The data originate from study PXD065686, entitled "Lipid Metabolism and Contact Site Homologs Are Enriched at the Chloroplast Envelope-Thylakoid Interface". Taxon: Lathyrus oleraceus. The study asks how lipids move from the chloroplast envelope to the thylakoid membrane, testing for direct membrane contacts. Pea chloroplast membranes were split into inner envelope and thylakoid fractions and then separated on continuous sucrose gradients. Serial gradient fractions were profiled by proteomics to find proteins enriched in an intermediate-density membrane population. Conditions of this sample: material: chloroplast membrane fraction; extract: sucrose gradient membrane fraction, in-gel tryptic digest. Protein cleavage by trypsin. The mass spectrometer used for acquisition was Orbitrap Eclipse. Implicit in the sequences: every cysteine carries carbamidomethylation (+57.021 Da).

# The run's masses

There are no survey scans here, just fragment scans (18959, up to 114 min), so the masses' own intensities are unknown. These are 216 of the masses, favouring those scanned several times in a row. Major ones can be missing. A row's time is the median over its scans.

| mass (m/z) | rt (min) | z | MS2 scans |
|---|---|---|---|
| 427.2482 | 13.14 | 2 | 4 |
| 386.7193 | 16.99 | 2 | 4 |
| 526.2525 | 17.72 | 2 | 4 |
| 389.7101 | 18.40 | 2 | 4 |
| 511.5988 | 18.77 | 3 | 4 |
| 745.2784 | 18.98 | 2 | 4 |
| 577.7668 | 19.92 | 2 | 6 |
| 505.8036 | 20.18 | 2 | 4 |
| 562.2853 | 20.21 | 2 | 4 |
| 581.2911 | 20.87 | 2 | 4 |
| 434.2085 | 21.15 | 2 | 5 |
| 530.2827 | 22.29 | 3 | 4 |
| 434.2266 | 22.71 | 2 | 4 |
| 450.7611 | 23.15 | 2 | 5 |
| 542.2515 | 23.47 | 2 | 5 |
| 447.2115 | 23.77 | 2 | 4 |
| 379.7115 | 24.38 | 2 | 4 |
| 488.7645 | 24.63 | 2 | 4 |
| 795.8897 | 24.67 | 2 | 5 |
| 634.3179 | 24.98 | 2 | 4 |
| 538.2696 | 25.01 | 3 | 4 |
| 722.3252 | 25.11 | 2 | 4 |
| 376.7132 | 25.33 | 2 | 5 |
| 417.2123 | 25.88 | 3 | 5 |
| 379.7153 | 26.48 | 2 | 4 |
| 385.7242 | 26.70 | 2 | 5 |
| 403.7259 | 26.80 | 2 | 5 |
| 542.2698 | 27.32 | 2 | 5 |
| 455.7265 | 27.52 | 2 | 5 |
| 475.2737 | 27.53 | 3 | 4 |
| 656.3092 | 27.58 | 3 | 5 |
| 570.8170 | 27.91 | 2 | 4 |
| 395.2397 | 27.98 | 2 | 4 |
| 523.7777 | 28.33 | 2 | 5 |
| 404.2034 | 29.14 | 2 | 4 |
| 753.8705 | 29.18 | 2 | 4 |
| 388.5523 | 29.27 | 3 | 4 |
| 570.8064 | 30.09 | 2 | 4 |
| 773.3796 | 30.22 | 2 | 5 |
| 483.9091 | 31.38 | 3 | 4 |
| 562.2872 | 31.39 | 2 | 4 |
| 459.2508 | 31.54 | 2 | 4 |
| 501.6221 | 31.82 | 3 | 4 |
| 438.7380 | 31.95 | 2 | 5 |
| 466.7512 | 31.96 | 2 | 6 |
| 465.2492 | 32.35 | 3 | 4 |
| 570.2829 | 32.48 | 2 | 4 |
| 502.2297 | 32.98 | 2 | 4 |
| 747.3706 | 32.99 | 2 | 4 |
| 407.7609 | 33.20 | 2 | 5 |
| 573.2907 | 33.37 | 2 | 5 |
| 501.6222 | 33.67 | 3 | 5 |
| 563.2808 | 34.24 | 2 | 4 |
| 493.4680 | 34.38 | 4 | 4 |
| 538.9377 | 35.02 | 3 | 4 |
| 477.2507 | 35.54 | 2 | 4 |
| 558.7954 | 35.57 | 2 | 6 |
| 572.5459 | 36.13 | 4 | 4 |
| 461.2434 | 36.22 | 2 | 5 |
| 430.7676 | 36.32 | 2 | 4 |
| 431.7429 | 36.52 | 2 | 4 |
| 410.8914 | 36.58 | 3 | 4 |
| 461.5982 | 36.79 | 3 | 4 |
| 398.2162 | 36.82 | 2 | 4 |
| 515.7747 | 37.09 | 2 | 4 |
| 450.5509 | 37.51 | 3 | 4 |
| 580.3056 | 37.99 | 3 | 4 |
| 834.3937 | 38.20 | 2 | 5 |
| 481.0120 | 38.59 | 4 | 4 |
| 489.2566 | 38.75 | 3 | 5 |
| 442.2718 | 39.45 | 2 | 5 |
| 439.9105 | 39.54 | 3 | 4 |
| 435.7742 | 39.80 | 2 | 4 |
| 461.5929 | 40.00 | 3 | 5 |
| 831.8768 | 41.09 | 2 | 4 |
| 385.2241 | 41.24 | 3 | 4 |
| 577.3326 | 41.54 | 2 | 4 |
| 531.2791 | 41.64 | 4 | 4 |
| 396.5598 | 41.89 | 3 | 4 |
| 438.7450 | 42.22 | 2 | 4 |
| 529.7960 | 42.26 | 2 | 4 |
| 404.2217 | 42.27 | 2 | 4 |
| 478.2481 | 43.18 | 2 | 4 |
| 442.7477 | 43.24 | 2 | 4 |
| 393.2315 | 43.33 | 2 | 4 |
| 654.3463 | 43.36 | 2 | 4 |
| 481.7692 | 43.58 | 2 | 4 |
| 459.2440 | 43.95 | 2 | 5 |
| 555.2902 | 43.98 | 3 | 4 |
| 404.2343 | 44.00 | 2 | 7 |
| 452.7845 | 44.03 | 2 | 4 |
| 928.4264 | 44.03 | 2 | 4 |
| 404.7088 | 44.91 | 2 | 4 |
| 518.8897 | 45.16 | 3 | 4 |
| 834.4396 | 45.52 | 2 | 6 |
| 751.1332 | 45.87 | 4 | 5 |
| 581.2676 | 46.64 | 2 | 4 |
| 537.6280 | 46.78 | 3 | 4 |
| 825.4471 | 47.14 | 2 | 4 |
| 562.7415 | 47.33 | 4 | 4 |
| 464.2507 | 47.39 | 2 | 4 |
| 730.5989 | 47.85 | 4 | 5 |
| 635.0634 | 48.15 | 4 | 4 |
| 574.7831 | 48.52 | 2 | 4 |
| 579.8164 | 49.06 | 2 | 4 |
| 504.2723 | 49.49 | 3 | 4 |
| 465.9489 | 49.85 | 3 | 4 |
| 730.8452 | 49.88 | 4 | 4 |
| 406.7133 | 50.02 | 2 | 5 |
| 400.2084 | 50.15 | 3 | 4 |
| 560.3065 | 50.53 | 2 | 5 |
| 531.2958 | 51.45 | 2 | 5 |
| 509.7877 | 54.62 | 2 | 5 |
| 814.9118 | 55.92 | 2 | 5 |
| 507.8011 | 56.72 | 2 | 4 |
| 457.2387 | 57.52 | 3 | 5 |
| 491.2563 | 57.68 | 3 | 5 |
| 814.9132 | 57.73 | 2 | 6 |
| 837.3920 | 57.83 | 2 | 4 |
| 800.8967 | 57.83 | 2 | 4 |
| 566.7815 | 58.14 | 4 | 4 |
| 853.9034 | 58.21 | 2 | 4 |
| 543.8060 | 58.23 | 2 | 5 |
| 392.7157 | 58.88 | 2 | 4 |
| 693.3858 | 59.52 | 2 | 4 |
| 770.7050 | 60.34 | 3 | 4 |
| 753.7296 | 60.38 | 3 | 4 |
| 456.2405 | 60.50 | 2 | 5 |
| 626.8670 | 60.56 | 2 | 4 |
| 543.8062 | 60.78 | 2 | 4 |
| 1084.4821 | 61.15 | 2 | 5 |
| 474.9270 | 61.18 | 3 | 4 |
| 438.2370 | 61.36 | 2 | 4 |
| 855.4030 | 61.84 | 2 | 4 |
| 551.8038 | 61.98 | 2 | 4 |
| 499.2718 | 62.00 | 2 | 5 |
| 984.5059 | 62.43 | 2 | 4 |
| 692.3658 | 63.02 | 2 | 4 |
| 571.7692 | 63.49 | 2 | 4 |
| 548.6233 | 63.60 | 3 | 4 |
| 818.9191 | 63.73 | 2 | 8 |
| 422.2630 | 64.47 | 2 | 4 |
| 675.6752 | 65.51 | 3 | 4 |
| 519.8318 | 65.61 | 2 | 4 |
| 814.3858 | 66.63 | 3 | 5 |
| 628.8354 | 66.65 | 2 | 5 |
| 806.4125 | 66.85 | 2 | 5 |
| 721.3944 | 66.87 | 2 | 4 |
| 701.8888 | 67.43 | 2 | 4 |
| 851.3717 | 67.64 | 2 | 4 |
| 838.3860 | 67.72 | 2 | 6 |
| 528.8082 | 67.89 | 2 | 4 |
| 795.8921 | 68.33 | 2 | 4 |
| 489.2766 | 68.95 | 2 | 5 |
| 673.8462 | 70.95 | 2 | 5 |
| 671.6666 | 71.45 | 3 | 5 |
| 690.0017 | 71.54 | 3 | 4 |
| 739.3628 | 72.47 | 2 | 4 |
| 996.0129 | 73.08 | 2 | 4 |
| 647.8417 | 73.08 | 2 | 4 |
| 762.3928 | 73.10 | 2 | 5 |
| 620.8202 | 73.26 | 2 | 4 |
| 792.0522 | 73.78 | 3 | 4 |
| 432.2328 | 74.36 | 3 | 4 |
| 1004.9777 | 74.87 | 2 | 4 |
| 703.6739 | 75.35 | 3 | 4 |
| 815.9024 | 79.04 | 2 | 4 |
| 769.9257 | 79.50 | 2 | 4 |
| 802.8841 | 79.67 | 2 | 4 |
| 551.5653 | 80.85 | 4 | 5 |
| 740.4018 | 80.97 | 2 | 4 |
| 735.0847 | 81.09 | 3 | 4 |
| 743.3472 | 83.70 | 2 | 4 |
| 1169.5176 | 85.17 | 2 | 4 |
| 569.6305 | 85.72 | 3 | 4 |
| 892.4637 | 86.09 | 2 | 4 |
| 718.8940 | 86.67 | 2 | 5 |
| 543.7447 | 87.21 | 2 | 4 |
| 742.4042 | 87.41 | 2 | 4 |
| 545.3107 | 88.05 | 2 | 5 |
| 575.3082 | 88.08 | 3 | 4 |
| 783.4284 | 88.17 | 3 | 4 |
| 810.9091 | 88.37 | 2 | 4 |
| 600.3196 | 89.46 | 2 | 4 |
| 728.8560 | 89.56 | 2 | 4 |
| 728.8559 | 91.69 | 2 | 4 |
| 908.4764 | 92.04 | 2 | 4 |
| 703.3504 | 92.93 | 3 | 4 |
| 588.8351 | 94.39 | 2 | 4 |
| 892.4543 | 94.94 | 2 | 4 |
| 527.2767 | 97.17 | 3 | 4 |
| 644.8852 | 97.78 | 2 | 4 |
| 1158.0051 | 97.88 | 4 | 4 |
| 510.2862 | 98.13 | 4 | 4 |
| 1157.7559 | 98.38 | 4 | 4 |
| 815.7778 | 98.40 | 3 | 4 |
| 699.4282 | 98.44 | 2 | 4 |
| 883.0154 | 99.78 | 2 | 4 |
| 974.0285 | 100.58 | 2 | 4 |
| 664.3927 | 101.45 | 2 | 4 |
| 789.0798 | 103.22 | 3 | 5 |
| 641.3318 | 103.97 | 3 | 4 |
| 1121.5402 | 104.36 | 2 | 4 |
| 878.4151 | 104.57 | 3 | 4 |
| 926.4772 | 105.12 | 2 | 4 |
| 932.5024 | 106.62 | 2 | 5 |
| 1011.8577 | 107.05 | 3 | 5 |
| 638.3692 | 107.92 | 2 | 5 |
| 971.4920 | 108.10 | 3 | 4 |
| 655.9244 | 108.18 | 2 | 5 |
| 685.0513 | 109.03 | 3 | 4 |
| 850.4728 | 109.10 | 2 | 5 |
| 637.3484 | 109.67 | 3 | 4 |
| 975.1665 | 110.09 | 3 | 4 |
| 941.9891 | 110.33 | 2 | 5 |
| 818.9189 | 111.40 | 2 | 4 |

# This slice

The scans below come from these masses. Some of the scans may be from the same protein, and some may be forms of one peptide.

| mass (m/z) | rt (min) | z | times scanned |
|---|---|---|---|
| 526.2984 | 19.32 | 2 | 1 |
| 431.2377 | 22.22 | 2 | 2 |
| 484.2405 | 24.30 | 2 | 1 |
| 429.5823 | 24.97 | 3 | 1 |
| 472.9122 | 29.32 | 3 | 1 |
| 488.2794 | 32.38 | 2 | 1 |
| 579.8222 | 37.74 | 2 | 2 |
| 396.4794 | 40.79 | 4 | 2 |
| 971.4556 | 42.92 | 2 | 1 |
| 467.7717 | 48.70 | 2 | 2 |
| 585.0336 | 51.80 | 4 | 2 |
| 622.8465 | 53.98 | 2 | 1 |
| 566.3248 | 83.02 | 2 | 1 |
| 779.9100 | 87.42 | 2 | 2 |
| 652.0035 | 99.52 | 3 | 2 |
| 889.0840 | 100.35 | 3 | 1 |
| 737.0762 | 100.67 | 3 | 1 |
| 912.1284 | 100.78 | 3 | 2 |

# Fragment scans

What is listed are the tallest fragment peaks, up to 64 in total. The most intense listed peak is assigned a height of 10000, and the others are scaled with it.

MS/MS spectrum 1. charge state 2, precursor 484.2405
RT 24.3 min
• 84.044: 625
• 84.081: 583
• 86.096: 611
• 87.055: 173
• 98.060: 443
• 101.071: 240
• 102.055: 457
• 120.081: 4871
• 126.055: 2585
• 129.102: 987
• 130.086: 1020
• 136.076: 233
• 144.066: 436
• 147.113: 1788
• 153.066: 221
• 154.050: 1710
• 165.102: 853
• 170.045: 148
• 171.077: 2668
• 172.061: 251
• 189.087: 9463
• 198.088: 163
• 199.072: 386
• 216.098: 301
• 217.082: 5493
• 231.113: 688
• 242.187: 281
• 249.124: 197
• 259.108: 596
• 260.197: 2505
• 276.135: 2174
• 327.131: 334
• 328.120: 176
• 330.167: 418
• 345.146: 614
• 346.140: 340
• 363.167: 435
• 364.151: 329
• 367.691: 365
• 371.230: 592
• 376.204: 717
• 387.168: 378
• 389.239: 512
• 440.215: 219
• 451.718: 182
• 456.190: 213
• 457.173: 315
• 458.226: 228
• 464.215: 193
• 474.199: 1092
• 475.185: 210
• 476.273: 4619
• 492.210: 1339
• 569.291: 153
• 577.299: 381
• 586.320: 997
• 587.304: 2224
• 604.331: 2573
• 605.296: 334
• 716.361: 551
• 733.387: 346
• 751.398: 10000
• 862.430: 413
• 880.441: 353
Peak assignments:
* 147.113 = y1 +K
* 260.197 = y2 +I
* 389.239 = y3 +E
* 476.273 = y4 +S
* 604.331 = y5 +Q
* 751.398 = y6 +F
* 376.204 = y6(2+)
* 880.441 = y7 +E
* 217.082 = b2 +SE
* 364.151 = b3 +F
* 492.210 = b4 +Q
* 129.102 = y1-18
* 130.086 = y1-17
* 242.187 = y2-18
* 371.230 = y3-18
* 586.320 = y5-18
* 587.304 = y5-17
* 733.387 = y6-18
* 367.691 = y6-17(2+)
* 862.430 = y7-18
* 199.072 = b2-18
* 346.140 = b3-18
* 474.199 = b4-18
* 475.185 = b4-17
* 189.087 = a2
* 464.215 = a4
* 198.088 = QS-18 internal
* 216.098 = QS internal
* 276.135 = FQ internal
* 330.167 = SEI internal
* 363.167 = FQS internal
* 458.226 = QSEI internal
* 84.044 = Imm-E-18
* 84.081 = Imm-K-17
* 86.096 = Imm-L/I
* 101.071 = Imm-Q
* 102.055 = Imm-E
* 120.081 = Imm-F
Interpretation: SEFQSEIK - secure
Source protein: Thylakoid lumenal 29 kDa protein (KIW84_022219, A0A9D4YA34)

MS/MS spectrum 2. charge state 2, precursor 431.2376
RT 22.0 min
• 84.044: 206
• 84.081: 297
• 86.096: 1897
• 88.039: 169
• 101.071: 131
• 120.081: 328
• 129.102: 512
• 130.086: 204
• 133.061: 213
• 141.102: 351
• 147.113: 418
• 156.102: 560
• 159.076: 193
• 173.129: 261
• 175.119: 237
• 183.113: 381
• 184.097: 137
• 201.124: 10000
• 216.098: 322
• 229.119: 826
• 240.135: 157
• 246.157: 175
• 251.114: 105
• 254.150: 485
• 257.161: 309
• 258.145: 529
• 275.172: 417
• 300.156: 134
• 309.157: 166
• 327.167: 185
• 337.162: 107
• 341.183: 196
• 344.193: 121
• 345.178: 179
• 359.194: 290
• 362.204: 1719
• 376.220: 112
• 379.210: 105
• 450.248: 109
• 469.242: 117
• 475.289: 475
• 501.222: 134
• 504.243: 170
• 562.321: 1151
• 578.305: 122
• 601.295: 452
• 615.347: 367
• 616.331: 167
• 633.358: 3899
Peak assignments:
* 147.113 = y1 +K
* 275.172 = y2 +Q
* 362.204 = y3 +S
* 475.289 = y4 +I
* 562.321 = y5 +S
* 633.358 = y6 +A
* 229.119 = b2 +DI
* 300.156 = b3 +A
* 129.102 = y1-18
* 130.086 = y1-17
* 257.161 = y2-18
* 258.145 = y2-17
* 344.193 = y3-18
* 345.178 = y3-17
* 615.347 = y6-18
* 616.331 = y6-17
* 88.039 = a1
* 201.124 = a2
* 159.076 = AS internal
* 216.098 = SQ internal
* 359.194 = ASIS internal
* 84.044 = Imm-Q-17
* 84.081 = Imm-K-17
* 86.096 = Imm-L/I
* 101.071 = Imm-Q
Interpretation: DIASISQK - secure
Source protein: Complex III subunit II (KIW84_070535, A0A9D4VI25)
Another precursor seems to contribute: LQHAQLPEEAR (3+), giving y1 175.119, y2 246.157, b3 379.210, b4 450.248, y4 504.243, b5 578.305, y5 601.295

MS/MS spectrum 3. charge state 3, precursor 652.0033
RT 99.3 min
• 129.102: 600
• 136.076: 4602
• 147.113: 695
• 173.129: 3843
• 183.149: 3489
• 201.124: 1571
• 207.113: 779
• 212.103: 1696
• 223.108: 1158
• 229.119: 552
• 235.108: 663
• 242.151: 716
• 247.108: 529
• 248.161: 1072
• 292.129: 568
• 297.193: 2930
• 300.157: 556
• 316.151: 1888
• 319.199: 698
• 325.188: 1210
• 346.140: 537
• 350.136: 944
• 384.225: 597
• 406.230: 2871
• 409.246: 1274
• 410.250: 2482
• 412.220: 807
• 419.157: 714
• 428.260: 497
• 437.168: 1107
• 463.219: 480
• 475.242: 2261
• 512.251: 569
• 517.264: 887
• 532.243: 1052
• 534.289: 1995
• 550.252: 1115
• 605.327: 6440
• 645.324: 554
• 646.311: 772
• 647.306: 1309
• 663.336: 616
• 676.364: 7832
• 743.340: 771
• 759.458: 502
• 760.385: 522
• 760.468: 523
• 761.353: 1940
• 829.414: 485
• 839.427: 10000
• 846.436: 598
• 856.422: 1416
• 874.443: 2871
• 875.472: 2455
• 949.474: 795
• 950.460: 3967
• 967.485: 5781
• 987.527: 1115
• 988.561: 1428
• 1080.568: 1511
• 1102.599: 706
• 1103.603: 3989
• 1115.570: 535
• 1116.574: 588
Peak assignments:
* 147.113 = y1 +K
* 248.161 = y2 +T
* 319.199 = y3 +A
* 406.230 = y4 +S
* 534.289 = y5 +Q
* 605.327 = y6 +A
* 676.364 = y7 +A
* 839.427 = y8 +Y
* 967.485 = y9 +Q
* 1080.568 = y10 +I
* 212.103 = b3 +GGP
* 325.188 = b4 +I
* 412.220 = b5 +S
* 761.353 = b8 +YAD
* 1115.570 = b11 +LIQ
* 129.102 = y1-18
* 517.264 = y5-17
* 949.474 = y9-18
* 950.460 = y9-17
* 475.242 = y9-18(2+)
* 743.340 = b8-18
* 856.422 = b9-18
* 297.193 = a4
* 384.225 = a5
* 173.129 = IS-28 internal
* 201.124 = IS internal
* 207.113 = YA-28 internal
* 229.119 = DL internal
* 235.108 = YA internal
* 242.151 = IQ internal
* 292.129 = QY internal
* 300.157 = ADL internal
* 350.136 = YAD internal
* 437.168 = SYAD internal
* 463.219 = YADL internal
* 647.306 = PISYAD internal
* 136.076 = Imm-Y
* 1116.574 = b11 13C
Interpretation: GGPISYADLIQYAAQSATK - secure
Source protein: Thylakoid lumenal 29 kDa protein (KIW84_022219, A0A9D4YA34)

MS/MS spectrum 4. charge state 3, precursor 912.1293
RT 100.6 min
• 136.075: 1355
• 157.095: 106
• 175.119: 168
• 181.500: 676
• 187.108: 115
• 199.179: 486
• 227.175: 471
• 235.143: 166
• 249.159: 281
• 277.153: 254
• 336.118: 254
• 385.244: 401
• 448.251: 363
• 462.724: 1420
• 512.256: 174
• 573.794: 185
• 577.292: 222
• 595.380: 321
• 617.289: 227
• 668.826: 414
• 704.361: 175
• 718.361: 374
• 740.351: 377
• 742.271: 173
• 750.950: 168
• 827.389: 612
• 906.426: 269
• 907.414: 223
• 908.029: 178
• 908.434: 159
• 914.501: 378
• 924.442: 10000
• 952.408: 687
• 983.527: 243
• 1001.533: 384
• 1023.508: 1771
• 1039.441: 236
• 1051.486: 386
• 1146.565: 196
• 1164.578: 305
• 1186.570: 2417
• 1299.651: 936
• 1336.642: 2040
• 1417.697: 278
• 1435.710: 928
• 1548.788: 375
Peak assignments:
* 175.119 = y1 +R
* 448.251 = y4 +SVS
* 577.292 = y5 +E
* 740.351 = y6 +Y
* 827.389 = y7 +S
* 924.442 = y8 +P
* 462.724 = y8(2+)
* 1023.508 = y9 +V
* 512.256 = y9(2+)
* 1186.570 = y10 +Y
* 1299.651 = y11 +L
* 227.175 = b2 +LI
* 385.244 = b4 +AS
* 595.380 = b6 +PL
* 914.501 = b9 +TM[Oxidation]A
* 1001.533 = b10 +S
* 1336.642 = b13 +YGD
* 1435.710 = b14 +V
* 1548.788 = b15 +L
* 906.426 = y8-18
* 907.414 = y8-17
* 983.527 = b10-18
* 1417.697 = b14-18
* 199.179 = a2
* 187.108 = SV internal
* 249.159 = LY-28 internal
* 277.153 = LY internal
* 336.118 = YGD internal
* 136.075 = Imm-Y
Interpretation: LIASPLTM[Oxidation]ASYGDVLYVPSYESVSR - secure
Source protein: Complex III subunit II (KIW84_070535, A0A9D4VI25)

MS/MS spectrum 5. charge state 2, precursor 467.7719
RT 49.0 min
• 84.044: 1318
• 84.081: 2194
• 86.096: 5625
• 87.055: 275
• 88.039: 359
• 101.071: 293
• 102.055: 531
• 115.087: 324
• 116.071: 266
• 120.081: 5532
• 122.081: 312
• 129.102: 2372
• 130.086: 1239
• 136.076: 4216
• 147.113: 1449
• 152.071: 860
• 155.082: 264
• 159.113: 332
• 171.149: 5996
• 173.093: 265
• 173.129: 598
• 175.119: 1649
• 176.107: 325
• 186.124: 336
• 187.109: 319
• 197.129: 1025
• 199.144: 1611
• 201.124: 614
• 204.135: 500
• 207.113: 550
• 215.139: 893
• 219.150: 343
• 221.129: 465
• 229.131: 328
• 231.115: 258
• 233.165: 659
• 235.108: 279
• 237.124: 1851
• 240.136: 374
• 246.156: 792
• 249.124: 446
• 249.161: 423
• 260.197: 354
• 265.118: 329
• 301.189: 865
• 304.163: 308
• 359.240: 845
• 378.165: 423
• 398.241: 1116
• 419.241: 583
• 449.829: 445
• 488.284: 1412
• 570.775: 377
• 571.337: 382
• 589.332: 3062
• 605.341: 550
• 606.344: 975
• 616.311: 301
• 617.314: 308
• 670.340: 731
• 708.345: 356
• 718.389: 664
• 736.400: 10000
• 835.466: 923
Peak assignments:
* 175.119 = y1 +R
* 246.156 = y2 +A
* 359.240 = y3 +I
* 488.284 = y4 +E
* 589.332 = y5 +T
* 736.400 = y6 +F
* 835.466 = y7 +V
* 199.144 = b2 +VV
* 229.131 = y2-17
* 718.389 = y6-18
* 171.149 = a2
* 221.129 = FT-28 internal
* 231.115 = FT-18 internal
* 249.124 = FT internal
* 378.165 = FTE internal
* 84.044 = Imm-E-18
* 86.096 = Imm-L/I
* 102.055 = Imm-E
* 120.081 = Imm-F
Interpretation: VVFTEIAR - secure
Source protein: DM2 domain-containing protein (KIW84_024222, A0A9D4YKY4)

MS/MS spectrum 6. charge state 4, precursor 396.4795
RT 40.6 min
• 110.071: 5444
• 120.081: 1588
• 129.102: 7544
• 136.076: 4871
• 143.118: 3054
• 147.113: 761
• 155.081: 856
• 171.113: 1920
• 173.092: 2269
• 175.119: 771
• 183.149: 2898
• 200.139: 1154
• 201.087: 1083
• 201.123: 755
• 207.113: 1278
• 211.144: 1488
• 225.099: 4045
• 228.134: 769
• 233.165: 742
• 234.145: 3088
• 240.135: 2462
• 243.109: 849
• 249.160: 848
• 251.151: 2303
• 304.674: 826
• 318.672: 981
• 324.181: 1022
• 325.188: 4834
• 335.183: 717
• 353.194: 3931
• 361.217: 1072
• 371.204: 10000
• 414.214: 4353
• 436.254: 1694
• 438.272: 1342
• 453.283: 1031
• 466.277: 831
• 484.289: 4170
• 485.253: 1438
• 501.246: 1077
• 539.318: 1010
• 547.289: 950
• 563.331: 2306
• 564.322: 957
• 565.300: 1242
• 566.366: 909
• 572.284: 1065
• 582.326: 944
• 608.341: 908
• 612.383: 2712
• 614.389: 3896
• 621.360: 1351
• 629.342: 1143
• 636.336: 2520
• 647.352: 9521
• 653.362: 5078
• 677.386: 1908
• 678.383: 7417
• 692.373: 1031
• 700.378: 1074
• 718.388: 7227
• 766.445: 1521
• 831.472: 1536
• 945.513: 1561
Peak assignments:
* 147.113 = y1 +K
* 234.145 = y2 +S
* 371.204 = y3 +H
* 484.289 = y4 +I
* 647.352 = y5 +Y
* 324.181 = y5(2+)
* 718.388 = y6 +A
* 240.135 = y6(3+)
* 831.472 = y7 +L
* 945.513 = y8 +N
* 171.113 = b2 +VA
* 129.102 = y1-18
* 353.194 = y3-18
* 466.277 = y4-18
* 629.342 = y5-18
* 700.378 = y6-18
* 621.360 = b6-17
* 143.118 = a2
* 173.092 = AE-28 internal
* 183.149 = PL-28 internal
* 200.139 = LN-28 internal
* 201.087 = AE internal
* 211.144 = PL internal
* 225.099 = HS internal
* 228.134 = LN internal
* 251.151 = IH internal
* 325.188 = PLN internal
* 414.214 = YIH internal
* 438.272 = PLNL internal
* 453.283 = KPLN internal
* 485.253 = AYIH internal
* 501.246 = YIHS internal
* 110.071 = Imm-H
* 136.076 = Imm-Y
Interpretation: VAEKPLNLAYIHSK - secure
Source protein: Outer envelope pore protein 24, chloroplastic (OEP24, O49929)

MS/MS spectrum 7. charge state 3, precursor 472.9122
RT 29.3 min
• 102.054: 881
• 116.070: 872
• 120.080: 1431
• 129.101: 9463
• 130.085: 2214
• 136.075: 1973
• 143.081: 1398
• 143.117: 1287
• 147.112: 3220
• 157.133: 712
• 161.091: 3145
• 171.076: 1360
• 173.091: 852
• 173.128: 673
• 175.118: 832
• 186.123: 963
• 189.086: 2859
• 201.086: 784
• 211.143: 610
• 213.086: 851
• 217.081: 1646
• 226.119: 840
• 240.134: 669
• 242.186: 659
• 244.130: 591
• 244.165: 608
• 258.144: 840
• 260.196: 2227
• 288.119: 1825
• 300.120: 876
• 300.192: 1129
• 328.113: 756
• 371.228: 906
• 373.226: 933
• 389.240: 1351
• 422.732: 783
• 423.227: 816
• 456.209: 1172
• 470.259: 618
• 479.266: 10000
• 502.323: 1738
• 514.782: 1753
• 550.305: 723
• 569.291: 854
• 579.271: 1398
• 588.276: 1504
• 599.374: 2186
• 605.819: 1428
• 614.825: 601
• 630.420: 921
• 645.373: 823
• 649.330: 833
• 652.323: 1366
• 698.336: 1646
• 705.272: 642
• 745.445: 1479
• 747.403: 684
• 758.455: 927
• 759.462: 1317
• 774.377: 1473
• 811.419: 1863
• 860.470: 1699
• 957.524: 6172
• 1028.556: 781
Peak assignments:
* 147.112 = y1 +K
* 260.196 = y2 +L
* 389.240 = y3 +E
* 502.323 = y4 +I
* 630.420 = y5 +K
* 745.445 = y6 +D
* 373.226 = y6(2+)
* 860.470 = y7 +D
* 957.524 = y8 +P
* 479.266 = y8(2+)
* 1028.556 = y9 +A
* 514.782 = y9(2+)
* 550.305 = y10(2+) +A
* 614.825 = y11(2+) +E
* 189.086 = b2 +TS
* 579.271 = b11(2+)
* 129.101 = y1-18
* 130.085 = y1-17
* 242.186 = y2-18
* 371.228 = y3-18
* 470.259 = y8-18(2+)
* 605.819 = y11-18(2+)
* 649.330 = y12-18(2+)
* 171.076 = b2-18
* 300.120 = b3-18
* 161.091 = a2
* 143.081 = AA internal
* 173.091 = EA-28 internal
* 201.086 = EA internal
* 213.086 = PD internal
* 217.081 = SE internal
* 240.134 = AAP internal
* 244.130 = DK internal
* 288.119 = SEA internal
* 328.113 = PDD internal
* 456.209 = PDDK internal
* 569.291 = PDDKI internal
* 698.336 = PDDKIE internal
* 102.054 = Imm-E
Interpretation: TSEAAPDDKIELK - secure
Source protein: Translocation and assembly module TamB C-terminal domain-containing protein (KIW84_060839, A0A9D4W2I9)

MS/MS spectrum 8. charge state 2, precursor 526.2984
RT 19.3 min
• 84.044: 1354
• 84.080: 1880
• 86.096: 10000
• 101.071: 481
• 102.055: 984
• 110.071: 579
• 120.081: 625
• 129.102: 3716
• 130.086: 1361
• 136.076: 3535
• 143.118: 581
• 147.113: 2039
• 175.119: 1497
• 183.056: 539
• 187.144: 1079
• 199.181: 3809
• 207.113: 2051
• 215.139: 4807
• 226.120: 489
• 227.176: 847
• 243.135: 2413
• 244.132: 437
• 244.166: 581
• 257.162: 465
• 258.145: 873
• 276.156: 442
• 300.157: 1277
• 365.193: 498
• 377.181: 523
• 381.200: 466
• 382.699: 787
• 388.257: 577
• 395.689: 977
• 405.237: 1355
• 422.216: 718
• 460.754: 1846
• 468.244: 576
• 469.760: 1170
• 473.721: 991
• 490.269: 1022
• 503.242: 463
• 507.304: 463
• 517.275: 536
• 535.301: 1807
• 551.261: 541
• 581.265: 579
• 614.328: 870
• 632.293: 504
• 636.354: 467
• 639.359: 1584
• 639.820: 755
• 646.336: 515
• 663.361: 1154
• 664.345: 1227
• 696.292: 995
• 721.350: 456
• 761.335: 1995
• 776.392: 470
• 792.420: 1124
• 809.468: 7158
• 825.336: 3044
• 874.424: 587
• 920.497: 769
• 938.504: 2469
Peak assignments:
* 147.113 = y1 +K
* 388.257 = y3 +LQ
* 639.359 = y5 +NH
* 809.468 = y7 +GI
* 405.237 = y7(2+)
* 938.504 = y8 +E
* 469.760 = y8(2+)
* 243.135 = b2 +IE
* 300.157 = b3 +G
* 664.345 = b6 +INH
* 129.102 = y1-18
* 130.086 = y1-17
* 257.162 = y2-18
* 258.145 = y2-17
* 507.304 = y4-18
* 920.497 = y8-18
* 460.754 = y8-18(2+)
* 646.336 = b6-18
* 215.139 = a2
* 365.193 = INH internal
* 422.216 = GINH internal
* 84.044 = Imm-E-18
* 84.080 = Imm-K-17
* 86.096 = Imm-L/I
* 101.071 = Imm-Q
* 102.055 = Imm-E
* 110.071 = Imm-H
Interpretation: IEGINHLQK - secure
Source protein: NADH dehydrogenase [ubiquinone] 1 beta subcomplex subunit 10-B (KIW84_010992, A0A9D5BAG5)

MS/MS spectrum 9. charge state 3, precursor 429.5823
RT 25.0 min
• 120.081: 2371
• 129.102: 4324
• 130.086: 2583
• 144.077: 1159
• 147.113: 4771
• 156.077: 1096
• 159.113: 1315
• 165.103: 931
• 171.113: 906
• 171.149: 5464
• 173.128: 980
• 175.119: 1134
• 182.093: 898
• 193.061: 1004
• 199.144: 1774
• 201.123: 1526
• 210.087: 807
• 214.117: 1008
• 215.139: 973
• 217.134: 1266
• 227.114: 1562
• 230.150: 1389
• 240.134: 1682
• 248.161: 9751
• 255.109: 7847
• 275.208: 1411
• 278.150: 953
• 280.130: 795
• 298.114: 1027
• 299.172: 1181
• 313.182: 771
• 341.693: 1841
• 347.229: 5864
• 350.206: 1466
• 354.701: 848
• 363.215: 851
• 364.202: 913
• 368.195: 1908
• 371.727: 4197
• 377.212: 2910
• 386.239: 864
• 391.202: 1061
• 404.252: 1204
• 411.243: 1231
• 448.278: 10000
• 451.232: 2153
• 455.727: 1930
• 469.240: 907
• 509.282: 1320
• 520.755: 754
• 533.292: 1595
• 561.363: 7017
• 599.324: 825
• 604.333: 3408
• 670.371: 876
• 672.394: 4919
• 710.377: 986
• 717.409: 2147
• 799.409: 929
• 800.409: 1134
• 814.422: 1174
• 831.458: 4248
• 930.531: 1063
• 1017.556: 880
Peak assignments:
* 147.113 = y1 +K
* 275.208 = y2 +K
* 404.252 = y3 +E
* 533.292 = y4 +E
* 604.333 = y5 +A
* 717.409 = y6 +L
* 831.458 = y7 +N
* 930.531 = y8 +V
* 1017.556 = y9 +S
* 509.282 = y9(2+)
* 199.144 = b2 +VV
* 129.102 = y1-18
* 130.086 = y1-17
* 386.239 = y3-18
* 350.206 = y6-18(2+)
* 814.422 = y7-17
* 171.149 = a2
* 299.172 = NLA internal
Interpretation: VVASVNLAEEKK - secure
Source protein: Outer envelope pore protein 24, chloroplastic (OEP24, O49929)

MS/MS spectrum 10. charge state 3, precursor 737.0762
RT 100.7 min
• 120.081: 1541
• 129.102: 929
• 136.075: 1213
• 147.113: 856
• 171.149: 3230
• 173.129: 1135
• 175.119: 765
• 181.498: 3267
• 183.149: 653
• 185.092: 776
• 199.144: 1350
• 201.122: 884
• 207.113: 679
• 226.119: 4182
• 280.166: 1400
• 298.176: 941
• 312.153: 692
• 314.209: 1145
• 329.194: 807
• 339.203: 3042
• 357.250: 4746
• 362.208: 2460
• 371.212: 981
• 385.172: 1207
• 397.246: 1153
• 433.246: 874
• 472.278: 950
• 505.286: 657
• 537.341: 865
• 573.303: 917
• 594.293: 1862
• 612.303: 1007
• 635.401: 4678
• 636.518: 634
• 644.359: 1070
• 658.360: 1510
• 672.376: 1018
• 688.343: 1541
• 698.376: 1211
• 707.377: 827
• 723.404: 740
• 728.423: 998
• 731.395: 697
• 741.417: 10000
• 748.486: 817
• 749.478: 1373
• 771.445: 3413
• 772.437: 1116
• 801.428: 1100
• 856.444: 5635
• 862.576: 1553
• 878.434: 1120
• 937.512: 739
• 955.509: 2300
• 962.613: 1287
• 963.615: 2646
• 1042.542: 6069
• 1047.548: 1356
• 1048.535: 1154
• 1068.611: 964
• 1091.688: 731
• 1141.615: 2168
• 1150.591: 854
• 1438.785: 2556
Peak assignments:
* 147.113 = y1 +K
* 357.250 = y3 +PL
* 472.278 = y4 +D
* 644.359 = y6 +TA
* 741.417 = y7 +P
* 371.212 = y7(2+)
* 856.444 = y8 +D
* 1042.542 = y10 +SV
* 1141.615 = y11 +V
* 1438.785 = y14 +PSL
* 199.144 = b2 +VV
* 362.208 = b3 +Y
* 433.246 = b4 +A
* 658.360 = b6 +PQ
* 771.445 = b7 +I
* 1068.611 = b10 +PSL
* 129.102 = y1-18
* 723.404 = y7-18
* 937.512 = b9-18
* 171.149 = a2
* 731.395 = precursor-17(3+)
* 173.129 = SL-28 internal
* 185.092 = PS internal
* 201.122 = SL internal
* 226.119 = PQ internal
* 280.166 = IPS-18 internal
* 298.176 = IPS internal
* 339.203 = PQI internal
* 385.172 = DPTA internal
* 397.246 = PSLV internal
* 136.075 = Imm-Y
Interpretation: VVYAPQIPSLVSVDPTADPLK - secure
Source protein: Translocation and assembly module TamB C-terminal domain-containing protein (KIW84_060839, A0A9D4W2I9)

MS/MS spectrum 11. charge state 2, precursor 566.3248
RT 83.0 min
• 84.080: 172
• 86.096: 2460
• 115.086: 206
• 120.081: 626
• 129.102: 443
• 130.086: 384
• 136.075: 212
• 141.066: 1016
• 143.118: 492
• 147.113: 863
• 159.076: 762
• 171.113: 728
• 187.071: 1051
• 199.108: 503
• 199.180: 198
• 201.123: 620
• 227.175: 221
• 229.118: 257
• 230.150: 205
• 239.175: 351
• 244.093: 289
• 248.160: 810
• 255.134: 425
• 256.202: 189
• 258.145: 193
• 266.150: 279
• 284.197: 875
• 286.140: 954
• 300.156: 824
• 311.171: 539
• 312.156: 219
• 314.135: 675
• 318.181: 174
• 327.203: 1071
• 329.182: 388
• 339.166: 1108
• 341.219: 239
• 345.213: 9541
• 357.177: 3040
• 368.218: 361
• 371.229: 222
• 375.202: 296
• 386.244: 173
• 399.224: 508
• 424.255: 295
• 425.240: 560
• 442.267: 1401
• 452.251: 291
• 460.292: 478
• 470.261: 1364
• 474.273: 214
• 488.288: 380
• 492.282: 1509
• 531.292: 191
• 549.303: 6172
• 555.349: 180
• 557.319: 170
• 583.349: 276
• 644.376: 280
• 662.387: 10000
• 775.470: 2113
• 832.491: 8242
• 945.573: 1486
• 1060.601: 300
Peak assignments:
* 147.113 = y1 +K
* 248.160 = y2 +T
* 345.213 = y3 +P
* 492.282 = y4 +F
* 549.303 = y5 +G
* 662.387 = y6 +L
* 775.470 = y7 +I
* 832.491 = y8 +G
* 945.573 = y9 +L
* 1060.601 = y10 +D
* 187.071 = b2 +AD
* 300.156 = b3 +L
* 357.177 = b4 +G
* 470.261 = b5 +I
* 583.349 = b6 +L
* 129.102 = y1-18
* 130.086 = y1-17
* 230.150 = y2-18
* 327.203 = y3-18
* 474.273 = y4-18
* 531.292 = y5-18
* 266.150 = y5-18(2+)
* 644.376 = y6-18
* 339.166 = b4-18
* 452.251 = b5-18
* 159.076 = a2
* 329.182 = a4
* 442.267 = a5
* 555.349 = a6
* 557.319 = precursor-18(2+)
* 143.118 = LG-28 internal
* 171.113 = LG internal
* 199.108 = PT internal
* 199.180 = IL-28 internal
* 201.123 = DL-28 internal
* 227.175 = IL internal
* 229.118 = DL internal
* 284.197 = LGI internal
* 286.140 = DLG internal
* 318.181 = LGF internal
* 341.219 = GILG internal
* 399.224 = DLGI internal
* 84.080 = Imm-K-17
* 86.096 = Imm-L/I
* 120.081 = Imm-F
Interpretation: ADLGILGFPTK - secure
Source protein: Protein LOW PSII ACCUMULATION 3 (KIW84_076939, A0A9D4W0I5)

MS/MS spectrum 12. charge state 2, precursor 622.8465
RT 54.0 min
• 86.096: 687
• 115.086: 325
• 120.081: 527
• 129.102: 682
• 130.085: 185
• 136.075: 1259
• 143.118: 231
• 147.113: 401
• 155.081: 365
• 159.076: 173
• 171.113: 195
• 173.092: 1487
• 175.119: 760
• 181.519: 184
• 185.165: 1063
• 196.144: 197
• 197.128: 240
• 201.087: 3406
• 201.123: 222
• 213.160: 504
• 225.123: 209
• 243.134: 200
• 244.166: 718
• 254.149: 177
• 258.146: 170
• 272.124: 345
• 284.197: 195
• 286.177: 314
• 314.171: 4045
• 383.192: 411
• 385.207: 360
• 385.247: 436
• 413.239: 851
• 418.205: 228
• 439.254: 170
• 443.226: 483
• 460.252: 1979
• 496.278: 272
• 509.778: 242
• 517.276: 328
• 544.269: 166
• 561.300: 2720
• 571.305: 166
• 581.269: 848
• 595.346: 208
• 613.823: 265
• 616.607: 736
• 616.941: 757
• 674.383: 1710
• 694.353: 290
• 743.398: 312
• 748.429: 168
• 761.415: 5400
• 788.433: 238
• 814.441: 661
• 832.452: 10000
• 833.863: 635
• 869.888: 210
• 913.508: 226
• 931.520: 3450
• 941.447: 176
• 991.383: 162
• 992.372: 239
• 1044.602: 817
Peak assignments:
* 175.119 = y1 +R
* 460.252 = y4 +PTS
* 561.300 = y5 +T
* 674.383 = y6 +L
* 761.415 = y7 +S
* 832.452 = y8 +A
* 931.520 = y9 +V
* 1044.602 = y10 +L
* 201.087 = b2 +AE
* 314.171 = b3 +L
* 413.239 = b4 +V
* 571.305 = b6 +AS
* 443.226 = y4-17
* 544.269 = y5-17
* 743.398 = y7-18
* 814.441 = y8-18
* 913.508 = y9-18
* 173.092 = a2
* 286.177 = a3
* 385.247 = a4
* 143.118 = VA-28 internal
* 159.076 = AS internal
* 171.113 = VA internal
* 185.165 = LV-28 internal
* 201.123 = SL internal
* 213.160 = LV internal
* 225.123 = EL-18 internal
* 243.134 = EL internal
* 258.146 = VAS internal
* 284.197 = LVA internal
* 86.096 = Imm-L/I
Interpretation: AELVASLTPTSR - secure
Source protein: Translocation and assembly module TamB C-terminal domain-containing protein (KIW84_060839, A0A9D4W2I9)

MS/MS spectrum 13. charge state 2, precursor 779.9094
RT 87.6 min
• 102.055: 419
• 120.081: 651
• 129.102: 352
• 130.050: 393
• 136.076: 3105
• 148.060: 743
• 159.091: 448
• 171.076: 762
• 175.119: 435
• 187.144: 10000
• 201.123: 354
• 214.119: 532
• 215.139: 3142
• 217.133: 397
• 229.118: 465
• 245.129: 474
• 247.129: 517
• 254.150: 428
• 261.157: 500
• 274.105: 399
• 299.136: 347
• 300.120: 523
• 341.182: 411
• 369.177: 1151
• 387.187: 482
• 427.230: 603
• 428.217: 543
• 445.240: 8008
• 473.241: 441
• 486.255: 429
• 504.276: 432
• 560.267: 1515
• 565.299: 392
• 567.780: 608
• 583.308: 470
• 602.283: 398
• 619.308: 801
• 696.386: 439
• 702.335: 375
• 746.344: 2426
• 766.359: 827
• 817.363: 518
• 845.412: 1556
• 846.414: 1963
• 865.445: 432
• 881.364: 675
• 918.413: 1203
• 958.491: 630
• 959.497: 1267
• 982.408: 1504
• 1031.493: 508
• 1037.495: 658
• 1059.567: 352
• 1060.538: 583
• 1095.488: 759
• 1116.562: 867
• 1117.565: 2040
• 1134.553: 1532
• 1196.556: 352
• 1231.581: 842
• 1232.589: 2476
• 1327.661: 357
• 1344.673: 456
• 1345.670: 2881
Peak assignments:
* 261.157 = y2 +NK
* 445.240 = y4 +PS
* 560.267 = y5 +D
* 746.344 = y6 +W
* 845.412 = y7 +V
* 958.491 = y8 +L
* 1116.562 = y10 +GT
* 1231.581 = y11 +D
* 1344.673 = y12 +L
* 215.139 = b2 +TI
* 129.102 = y1-18
* 427.230 = y4-18
* 428.217 = y4-17
* 1327.661 = y12-17
* 583.308 = b6-18
* 696.386 = b7-18
* 187.144 = a2
* 201.123 = LD-28 internal
* 229.118 = LD internal
* 274.105 = DGT internal
* 299.136 = PSN internal
* 300.120 = DPS internal
* 387.187 = LDGT internal
* 159.091 = Imm-W
Interpretation: TILDGTLVWDPSNK - secure
Source protein: Outer envelope pore protein 24, chloroplastic (OEP24, O49929)
Another precursor seems to contribute: STEPFLDEYYLTDM[Oxidation]DETVR (3+), giving y1 175.119, y4 504.276, y7 881.364, y8 982.408, y9 1095.488

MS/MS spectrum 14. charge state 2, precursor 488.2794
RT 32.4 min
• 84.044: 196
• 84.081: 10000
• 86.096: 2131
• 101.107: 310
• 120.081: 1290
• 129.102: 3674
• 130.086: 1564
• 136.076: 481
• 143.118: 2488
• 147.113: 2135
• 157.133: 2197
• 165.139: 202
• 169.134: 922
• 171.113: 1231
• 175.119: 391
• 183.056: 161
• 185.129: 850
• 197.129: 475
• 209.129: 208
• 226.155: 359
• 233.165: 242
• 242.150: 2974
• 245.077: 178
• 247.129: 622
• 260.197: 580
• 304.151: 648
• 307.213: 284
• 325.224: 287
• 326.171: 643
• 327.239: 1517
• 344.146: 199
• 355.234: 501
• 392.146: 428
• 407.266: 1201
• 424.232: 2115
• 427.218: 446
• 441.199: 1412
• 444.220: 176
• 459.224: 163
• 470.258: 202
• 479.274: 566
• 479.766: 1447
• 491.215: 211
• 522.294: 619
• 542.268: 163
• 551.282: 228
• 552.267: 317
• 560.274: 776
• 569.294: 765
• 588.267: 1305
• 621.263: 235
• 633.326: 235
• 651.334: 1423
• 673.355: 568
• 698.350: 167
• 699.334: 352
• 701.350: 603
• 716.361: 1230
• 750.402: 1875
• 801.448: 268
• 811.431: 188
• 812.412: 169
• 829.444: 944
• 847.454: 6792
Peak assignments:
* 147.113 = y1 +K
* 260.197 = y2 +L
* 407.266 = y3 +F
* 522.294 = y4 +D
* 651.334 = y5 +E
* 326.171 = y5(2+)
* 750.402 = y6 +V
* 847.454 = y7 +P
* 424.232 = y7(2+)
* 226.155 = b2 +KP
* 325.224 = b3 +V
* 569.294 = b5 +ED
* 716.361 = b6 +F
* 829.444 = b7 +L
* 129.102 = y1-18
* 130.086 = y1-17
* 633.326 = y5-18
* 209.129 = b2-17
* 307.213 = b3-18
* 551.282 = b5-18
* 552.267 = b5-17
* 698.350 = b6-18
* 699.334 = b6-17
* 811.431 = b7-18
* 812.412 = b7-17
* 101.107 = a1
* 801.448 = a7
* 479.274 = precursor-18(2+)
* 479.766 = precursor-17(2+)
* 169.134 = PV-28 internal
* 197.129 = PV internal
* 245.077 = ED internal
* 344.146 = VED internal
* 392.146 = EDF internal
* 441.199 = PVED internal
* 491.215 = VEDF internal
* 588.267 = PVEDF internal
* 701.350 = PVEDFL internal
* 84.044 = Imm-E-18
* 84.081 = Imm-K-17
* 86.096 = Imm-L/I
* 120.081 = Imm-F
Interpretation: KPVEDFLK - secure
Source protein: Complex III subunit II (KIW84_070535, A0A9D4VI25)

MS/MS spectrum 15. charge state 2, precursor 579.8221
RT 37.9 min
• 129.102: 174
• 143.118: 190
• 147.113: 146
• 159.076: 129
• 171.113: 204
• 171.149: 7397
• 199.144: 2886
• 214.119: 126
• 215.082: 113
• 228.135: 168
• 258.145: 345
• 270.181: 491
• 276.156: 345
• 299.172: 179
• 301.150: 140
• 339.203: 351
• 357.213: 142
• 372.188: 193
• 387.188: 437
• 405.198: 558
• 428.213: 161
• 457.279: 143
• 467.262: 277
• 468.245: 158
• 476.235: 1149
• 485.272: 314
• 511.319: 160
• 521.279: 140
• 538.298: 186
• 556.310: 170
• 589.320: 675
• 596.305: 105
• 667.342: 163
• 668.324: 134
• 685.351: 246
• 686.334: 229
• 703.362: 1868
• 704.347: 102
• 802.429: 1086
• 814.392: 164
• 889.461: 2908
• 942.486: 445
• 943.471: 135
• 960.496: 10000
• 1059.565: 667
Against scan 9, the neutral mass is about 128.10 Da lighter. Shared peaks include that scan's b2 and y1. Shifted by that mass: scan 9's y3 to 276.156 (y2 here), y4 to 405.198 (y3 here), y5 to 476.235 (y4 here), y6 to 589.320 (y5 here), y7 to 703.362 (y6 here).
Peak assignments:
* 147.113 = y1 +K
* 276.156 = y2 +E
* 405.198 = y3 +E
* 476.235 = y4 +A
* 589.320 = y5 +L
* 703.362 = y6 +N
* 802.429 = y7 +V
* 889.461 = y8 +S
* 960.496 = y9 +A
* 1059.565 = y10 +V
* 199.144 = b2 +VV
* 270.181 = b3 +A
* 357.213 = b4 +S
* 129.102 = y1-18
* 258.145 = y2-18
* 387.188 = y3-18
* 685.351 = y6-18
* 686.334 = y6-17
* 942.486 = y9-18
* 943.471 = y9-17
* 521.279 = y10-18(2+)
* 339.203 = b4-18
* 171.149 = a2
* 143.118 = VA-28 internal
* 159.076 = AS internal
* 171.113 = VA internal
* 214.119 = VN internal
* 228.135 = NL internal
* 299.172 = NLA internal
* 301.150 = SVN internal
* 372.188 = ASVN internal
* 428.213 = NLAE internal
Interpretation: VVASVNLAEEK - secure
Source protein: Outer envelope pore protein 24, chloroplastic (OEP24, O49929)

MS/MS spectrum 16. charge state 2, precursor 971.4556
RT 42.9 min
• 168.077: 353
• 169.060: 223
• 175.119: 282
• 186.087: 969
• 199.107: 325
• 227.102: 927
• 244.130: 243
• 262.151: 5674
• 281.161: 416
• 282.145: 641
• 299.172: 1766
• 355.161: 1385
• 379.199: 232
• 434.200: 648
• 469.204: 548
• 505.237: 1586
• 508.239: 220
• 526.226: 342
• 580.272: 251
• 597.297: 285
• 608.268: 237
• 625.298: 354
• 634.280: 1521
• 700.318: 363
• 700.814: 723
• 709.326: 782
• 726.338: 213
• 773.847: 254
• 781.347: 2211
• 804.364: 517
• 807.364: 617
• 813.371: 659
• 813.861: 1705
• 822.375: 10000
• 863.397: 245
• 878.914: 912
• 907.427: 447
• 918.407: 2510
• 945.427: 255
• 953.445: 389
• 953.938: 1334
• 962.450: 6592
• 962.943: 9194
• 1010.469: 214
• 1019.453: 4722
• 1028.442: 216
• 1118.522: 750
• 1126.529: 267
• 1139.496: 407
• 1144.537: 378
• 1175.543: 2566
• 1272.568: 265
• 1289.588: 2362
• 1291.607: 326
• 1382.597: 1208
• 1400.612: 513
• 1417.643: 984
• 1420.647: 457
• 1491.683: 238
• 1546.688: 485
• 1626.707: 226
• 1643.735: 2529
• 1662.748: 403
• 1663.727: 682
Peak assignments:
* 175.119 = y1 +R
* 262.151 = y2 +S
* 434.200 = y4 +GD
* 505.237 = y5 +A
* 634.280 = y6 +E
* 781.347 = y7 +F
* 918.407 = y8 +H
* 1019.453 = y9 +T
* 1118.522 = y10 +V
* 1175.543 = y11 +G
* 1289.588 = y12 +N
* 1417.643 = y13 +Q
* 709.326 = y13(2+)
* 1546.688 = y14 +E
* 773.847 = y14(2+)
* 1643.735 = y15 +P
* 822.375 = y15(2+)
* 878.914 = y16(2+) +L
* 907.427 = y17(2+) +G
* 186.087 = b2 +QG
* 299.172 = b3 +L
* 1272.568 = y12-17
* 1400.612 = y13-17
* 700.318 = y13-18(2+)
* 700.814 = y13-17(2+)
* 1626.707 = y15-17
* 813.371 = y15-18(2+)
* 813.861 = y15-17(2+)
* 168.077 = b2-18
* 169.060 = b2-17
* 281.161 = b3-18
* 282.145 = b3-17
* 379.199 = b4-17
* 508.239 = b5-17
* 807.364 = b8-17
* 1144.537 = b11-17
* 1291.607 = b12-17
* 1420.647 = b13-17
* 1491.683 = b14-17
* 1662.748 = b16-18
* 1663.727 = b16-17
* 962.450 = precursor-18(2+)
* 962.943 = precursor-17(2+)
* 199.107 = PE-28 internal
* 227.102 = PE internal
* 355.161 = PEQ internal
* 469.204 = PEQN internal
* 526.226 = PEQNG internal
* 625.298 = PEQNGV internal
Interpretation: QGLPEQNGVTHFEAGDSR - secure
Source protein: Photosystem I reaction center subunit V, chloroplastic (KIW84_056487, A0A9D4WYF2)

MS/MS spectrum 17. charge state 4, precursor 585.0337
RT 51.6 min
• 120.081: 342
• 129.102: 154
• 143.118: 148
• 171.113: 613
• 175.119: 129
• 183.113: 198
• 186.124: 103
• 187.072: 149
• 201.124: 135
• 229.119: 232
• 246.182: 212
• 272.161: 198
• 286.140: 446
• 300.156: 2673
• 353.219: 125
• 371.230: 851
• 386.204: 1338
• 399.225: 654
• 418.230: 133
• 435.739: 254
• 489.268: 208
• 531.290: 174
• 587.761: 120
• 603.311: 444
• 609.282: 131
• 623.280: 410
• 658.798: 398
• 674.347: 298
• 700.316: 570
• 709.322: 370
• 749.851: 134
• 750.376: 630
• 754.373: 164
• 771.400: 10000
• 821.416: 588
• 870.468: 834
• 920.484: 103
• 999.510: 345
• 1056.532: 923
Peak assignments:
* 246.182 = y2 +VK
* 418.230 = y4 +GD
* 489.268 = y5 +A
* 603.311 = y6 +N
* 750.376 = y7 +F
* 821.416 = y8 +A
* 920.484 = y9 +V
* 186.124 = b2 +GK
* 587.761 = b11(2+)
* 623.280 = b12(2+) +A
* 658.798 = b13(2+) +A
* 709.322 = b14(2+) +T
* 129.102 = y1-18
* 700.316 = b14-18(2+)
* 749.851 = b15-18(2+)
* 120.081 = Imm-F
Interpretation: GKYDLDHNSSGAATVAFNAGDVK - secure
Source protein: Outer envelope pore protein 24, chloroplastic (OEP24, O49929)

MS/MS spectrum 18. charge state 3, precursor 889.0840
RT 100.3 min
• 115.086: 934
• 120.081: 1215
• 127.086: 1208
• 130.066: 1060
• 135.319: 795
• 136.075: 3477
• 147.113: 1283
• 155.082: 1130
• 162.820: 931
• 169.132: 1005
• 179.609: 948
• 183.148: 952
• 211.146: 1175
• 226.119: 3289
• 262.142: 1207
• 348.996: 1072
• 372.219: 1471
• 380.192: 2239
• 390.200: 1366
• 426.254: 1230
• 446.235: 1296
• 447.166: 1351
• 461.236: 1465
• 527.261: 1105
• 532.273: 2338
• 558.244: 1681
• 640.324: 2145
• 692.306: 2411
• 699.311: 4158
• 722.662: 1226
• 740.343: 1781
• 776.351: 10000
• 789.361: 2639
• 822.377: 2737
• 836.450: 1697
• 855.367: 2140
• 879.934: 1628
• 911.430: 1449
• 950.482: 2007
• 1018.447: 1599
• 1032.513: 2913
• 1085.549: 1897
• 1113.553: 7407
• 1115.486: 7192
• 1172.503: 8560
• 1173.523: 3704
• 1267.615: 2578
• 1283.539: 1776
Peak assignments: none
Interpretation: not identified
Several fragments fit a peptide of similar m/z: WPLGWPVGGYPGPQGPYYCAAGADK (3+), giving y1 147.113, y2 262.142, y4 390.200, y5 461.236, y6 532.273, b5 640.324, y7 692.306, b7 836.450, y8 855.367, b9 950.482, b10 1113.553, y10 1115.486, y11 1172.503

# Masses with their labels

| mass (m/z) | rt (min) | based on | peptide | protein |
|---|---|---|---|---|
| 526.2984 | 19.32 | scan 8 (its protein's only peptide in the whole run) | IEGINHLQK | NADH dehydrogenase [ubiquinone] 1 beta subcomplex subunit 10-B (A0A9D5BAG5) (rests on one peptide) |
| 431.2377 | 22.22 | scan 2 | DIASISQK | Complex III subunit II (A0A9D4VI25) |
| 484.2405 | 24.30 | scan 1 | SEFQSEIK | Thylakoid lumenal 29 kDa protein (A0A9D4YA34) |
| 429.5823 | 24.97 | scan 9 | VVASVNLAEEKK | OEP24 |
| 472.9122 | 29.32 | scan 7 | TSEAAPDDKIELK | Translocation and assembly module TamB C-terminal domain-containing protein (A0A9D4W2I9) |
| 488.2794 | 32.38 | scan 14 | KPVEDFLK | Complex III subunit II (A0A9D4VI25) |
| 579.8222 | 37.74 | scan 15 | VVASVNLAEEK | OEP24 |
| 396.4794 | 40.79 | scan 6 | VAEKPLNLAYIHSK | OEP24 |
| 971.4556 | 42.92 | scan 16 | QGLPEQNGVTHFEAGDSR | Photosystem I reaction center subunit V, chloroplastic (A0A9D4WYF2) |
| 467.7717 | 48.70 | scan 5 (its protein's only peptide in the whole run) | VVFTEIAR | DM2 domain-containing protein (A0A9D4YKY4) (rests on one peptide) |
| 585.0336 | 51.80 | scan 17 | GKYDLDHNSSGAATVAFNAGDVK | OEP24 |
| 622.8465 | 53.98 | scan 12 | AELVASLTPTSR | Translocation and assembly module TamB C-terminal domain-containing protein (A0A9D4W2I9) |
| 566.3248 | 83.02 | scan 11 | ADLGILGFPTK | Protein LOW PSII ACCUMULATION 3 (A0A9D4W0I5) |
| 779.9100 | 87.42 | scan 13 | TILDGTLVWDPSNK | OEP24 |
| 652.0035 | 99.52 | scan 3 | GGPISYADLIQYAAQSATK | Thylakoid lumenal 29 kDa protein (A0A9D4YA34) |
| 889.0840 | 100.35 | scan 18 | unknown | - |
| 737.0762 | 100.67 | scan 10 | VVYAPQIPSLVSVDPTADPLK | Translocation and assembly module TamB C-terminal domain-containing protein (A0A9D4W2I9) |
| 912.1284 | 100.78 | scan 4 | LIASPLTM[Oxidation]ASYGDVLYVPSYESVSR | Complex III subunit II (A0A9D4VI25) |

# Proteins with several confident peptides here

- Scans 1 and 3: 2 peptides of Thylakoid lumenal 29 kDa protein (KIW84_022219, A0A9D4YA34). These scans cover residues 96-103 and 178-196 of its 353 residues.
- Scans 2, 4 and 14: 3 peptides of Complex III subunit II (KIW84_070535, A0A9D4VI25). These scans cover residues 455-462 and 471-503 of its 508 residues.
- Scans 6, 9, 13, 15 and 17: 5 peptides of Outer envelope pore protein 24, chloroplastic (OEP24, O49929). These scans cover residues 7-29, 79-92, 97-110 and 188-199 of its 213 residues.
- Scans 7, 10 and 12: 3 peptides of Translocation and assembly module TamB C-terminal domain-containing protein (KIW84_060839, A0A9D4W2I9). These scans cover residues 1574-1585, 1783-1795 and 2089-2109 of its 2178 residues.